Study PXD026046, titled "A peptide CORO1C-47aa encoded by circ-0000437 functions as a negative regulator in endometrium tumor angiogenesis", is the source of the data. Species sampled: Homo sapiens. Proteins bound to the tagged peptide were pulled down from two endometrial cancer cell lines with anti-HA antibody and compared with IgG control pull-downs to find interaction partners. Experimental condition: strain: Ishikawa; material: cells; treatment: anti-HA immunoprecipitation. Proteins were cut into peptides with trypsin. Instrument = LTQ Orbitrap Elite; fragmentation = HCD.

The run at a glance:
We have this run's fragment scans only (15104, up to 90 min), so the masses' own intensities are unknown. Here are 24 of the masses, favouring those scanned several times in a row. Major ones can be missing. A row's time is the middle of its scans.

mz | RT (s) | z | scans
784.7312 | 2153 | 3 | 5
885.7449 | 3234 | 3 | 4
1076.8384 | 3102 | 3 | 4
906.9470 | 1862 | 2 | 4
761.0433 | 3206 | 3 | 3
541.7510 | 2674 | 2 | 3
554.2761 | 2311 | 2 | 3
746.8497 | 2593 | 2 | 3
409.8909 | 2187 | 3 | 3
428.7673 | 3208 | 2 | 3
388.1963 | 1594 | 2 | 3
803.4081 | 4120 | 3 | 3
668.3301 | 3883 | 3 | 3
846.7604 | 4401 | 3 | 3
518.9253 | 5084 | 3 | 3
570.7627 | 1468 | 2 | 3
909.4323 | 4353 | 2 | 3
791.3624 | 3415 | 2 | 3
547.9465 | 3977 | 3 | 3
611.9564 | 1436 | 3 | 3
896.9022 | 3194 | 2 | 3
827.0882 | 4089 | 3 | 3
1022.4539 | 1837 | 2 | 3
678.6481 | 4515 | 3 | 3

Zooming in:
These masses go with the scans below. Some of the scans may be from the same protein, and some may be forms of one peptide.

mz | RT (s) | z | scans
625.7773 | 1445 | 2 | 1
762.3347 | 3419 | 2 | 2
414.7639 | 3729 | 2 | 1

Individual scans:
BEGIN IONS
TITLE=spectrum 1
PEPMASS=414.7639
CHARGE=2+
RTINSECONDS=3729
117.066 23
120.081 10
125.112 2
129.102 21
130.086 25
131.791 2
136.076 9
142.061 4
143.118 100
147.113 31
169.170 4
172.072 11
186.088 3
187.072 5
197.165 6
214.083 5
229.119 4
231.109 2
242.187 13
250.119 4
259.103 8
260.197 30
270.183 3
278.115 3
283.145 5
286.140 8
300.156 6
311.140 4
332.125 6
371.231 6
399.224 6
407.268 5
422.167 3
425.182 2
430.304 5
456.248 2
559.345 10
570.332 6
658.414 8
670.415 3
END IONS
Fragment annotation: 129.102 = y1-H2O, 130.086 = y1-NH3, 143.118 = a1, 147.113 = y1, 187.072 = int. EG, 229.119 = int. VE, 242.187 = a2, 260.197 = y2, 270.183 = b2, 286.140 = int. VEG, 300.156 = int. EGI, 371.231 = a3, 399.224 = b3, 430.304 = y4, 456.248 = b4, 559.345 = y5, 658.414 = y6
Sequences that fit:
1. [Carbamidomethyl]-IVEGILK, 90%
From: Elongin-B (ELOB, Q15370)

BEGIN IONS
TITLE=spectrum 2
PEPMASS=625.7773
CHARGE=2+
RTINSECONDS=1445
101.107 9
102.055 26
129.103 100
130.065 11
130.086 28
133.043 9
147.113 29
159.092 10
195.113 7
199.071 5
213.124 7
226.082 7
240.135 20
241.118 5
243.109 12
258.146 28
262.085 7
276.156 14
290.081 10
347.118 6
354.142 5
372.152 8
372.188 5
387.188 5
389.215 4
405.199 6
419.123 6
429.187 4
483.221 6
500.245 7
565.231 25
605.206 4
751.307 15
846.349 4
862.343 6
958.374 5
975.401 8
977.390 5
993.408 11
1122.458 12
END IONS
Fragment annotation: 101.107 = a1, 102.055 = imm(E), 129.103 = y1-H2O, 130.086 = y1-NH3, 133.043 = imm(C(cam)), 147.113 = y1, 159.092 = imm(W), 240.135 = b2-H2O, 241.118 = b2-NH3, 243.109 = int. NQ, 258.146 = b2, 262.085 = int. C[Carbamidomethyl]E-CO, 276.156 = y2, 290.081 = int. C[Carbamidomethyl]E, 347.118 = int. WC[Carbamidomethyl], 354.142 = int. ENQ-H2O, 372.152 = int. ENQ, 372.188 = b3, 387.188 = y3-H2O, 405.199 = y3, 419.123 = int. C[Carbamidomethyl]EE, 429.187 = int. NQW, 483.221 = b4-NH3, 500.245 = b4, 565.231 = y4, 605.206 = int. WC[Carbamidomethyl]EE, 751.307 = y5, 846.349 = b6, 862.343 = y6-NH3, 958.374 = b7-NH3, 975.401 = b7, 993.408 = y7, 1122.458 = y8
Sequences that fit:
1. KENQWC[Carbamidomethyl]EEK, 99%
From: S-phase kinase-associated protein 1 (SKP1, P63208)

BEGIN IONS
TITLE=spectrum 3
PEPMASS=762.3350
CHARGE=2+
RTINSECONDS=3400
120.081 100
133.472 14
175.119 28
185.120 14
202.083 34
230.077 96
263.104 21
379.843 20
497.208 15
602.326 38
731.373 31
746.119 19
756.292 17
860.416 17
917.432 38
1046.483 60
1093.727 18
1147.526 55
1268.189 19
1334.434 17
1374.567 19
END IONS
Fragment annotation: 120.081 = imm(F), 175.119 = y1, 202.083 = a2, 230.077 = b2, 263.104 = int. DF, 602.326 = y5, 731.373 = y6, 917.432 = y7, 1046.483 = y8, 1147.526 = y9
Sequences that fit:
1. NDFTEE[Carbamidomethyl]EEAQVR, 55%
2. NDFTE[Carbamidomethyl]EEEAQVR, 15%
3. other, 30%
Same sequence; the site is what is uncertain.
From: S-phase kinase-associated protein 1 (SKP1, P63208), if the peptide is right

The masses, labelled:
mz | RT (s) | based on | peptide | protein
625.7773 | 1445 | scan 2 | KENQWC[Carbamidomethyl]EEK | SKP1
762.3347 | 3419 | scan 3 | NDFTEE[Carbamidomethyl]EEAQVR (uncertain) | SKP1, if the peptide is right
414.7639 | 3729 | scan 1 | [Carbamidomethyl]-IVEGILK | ELOB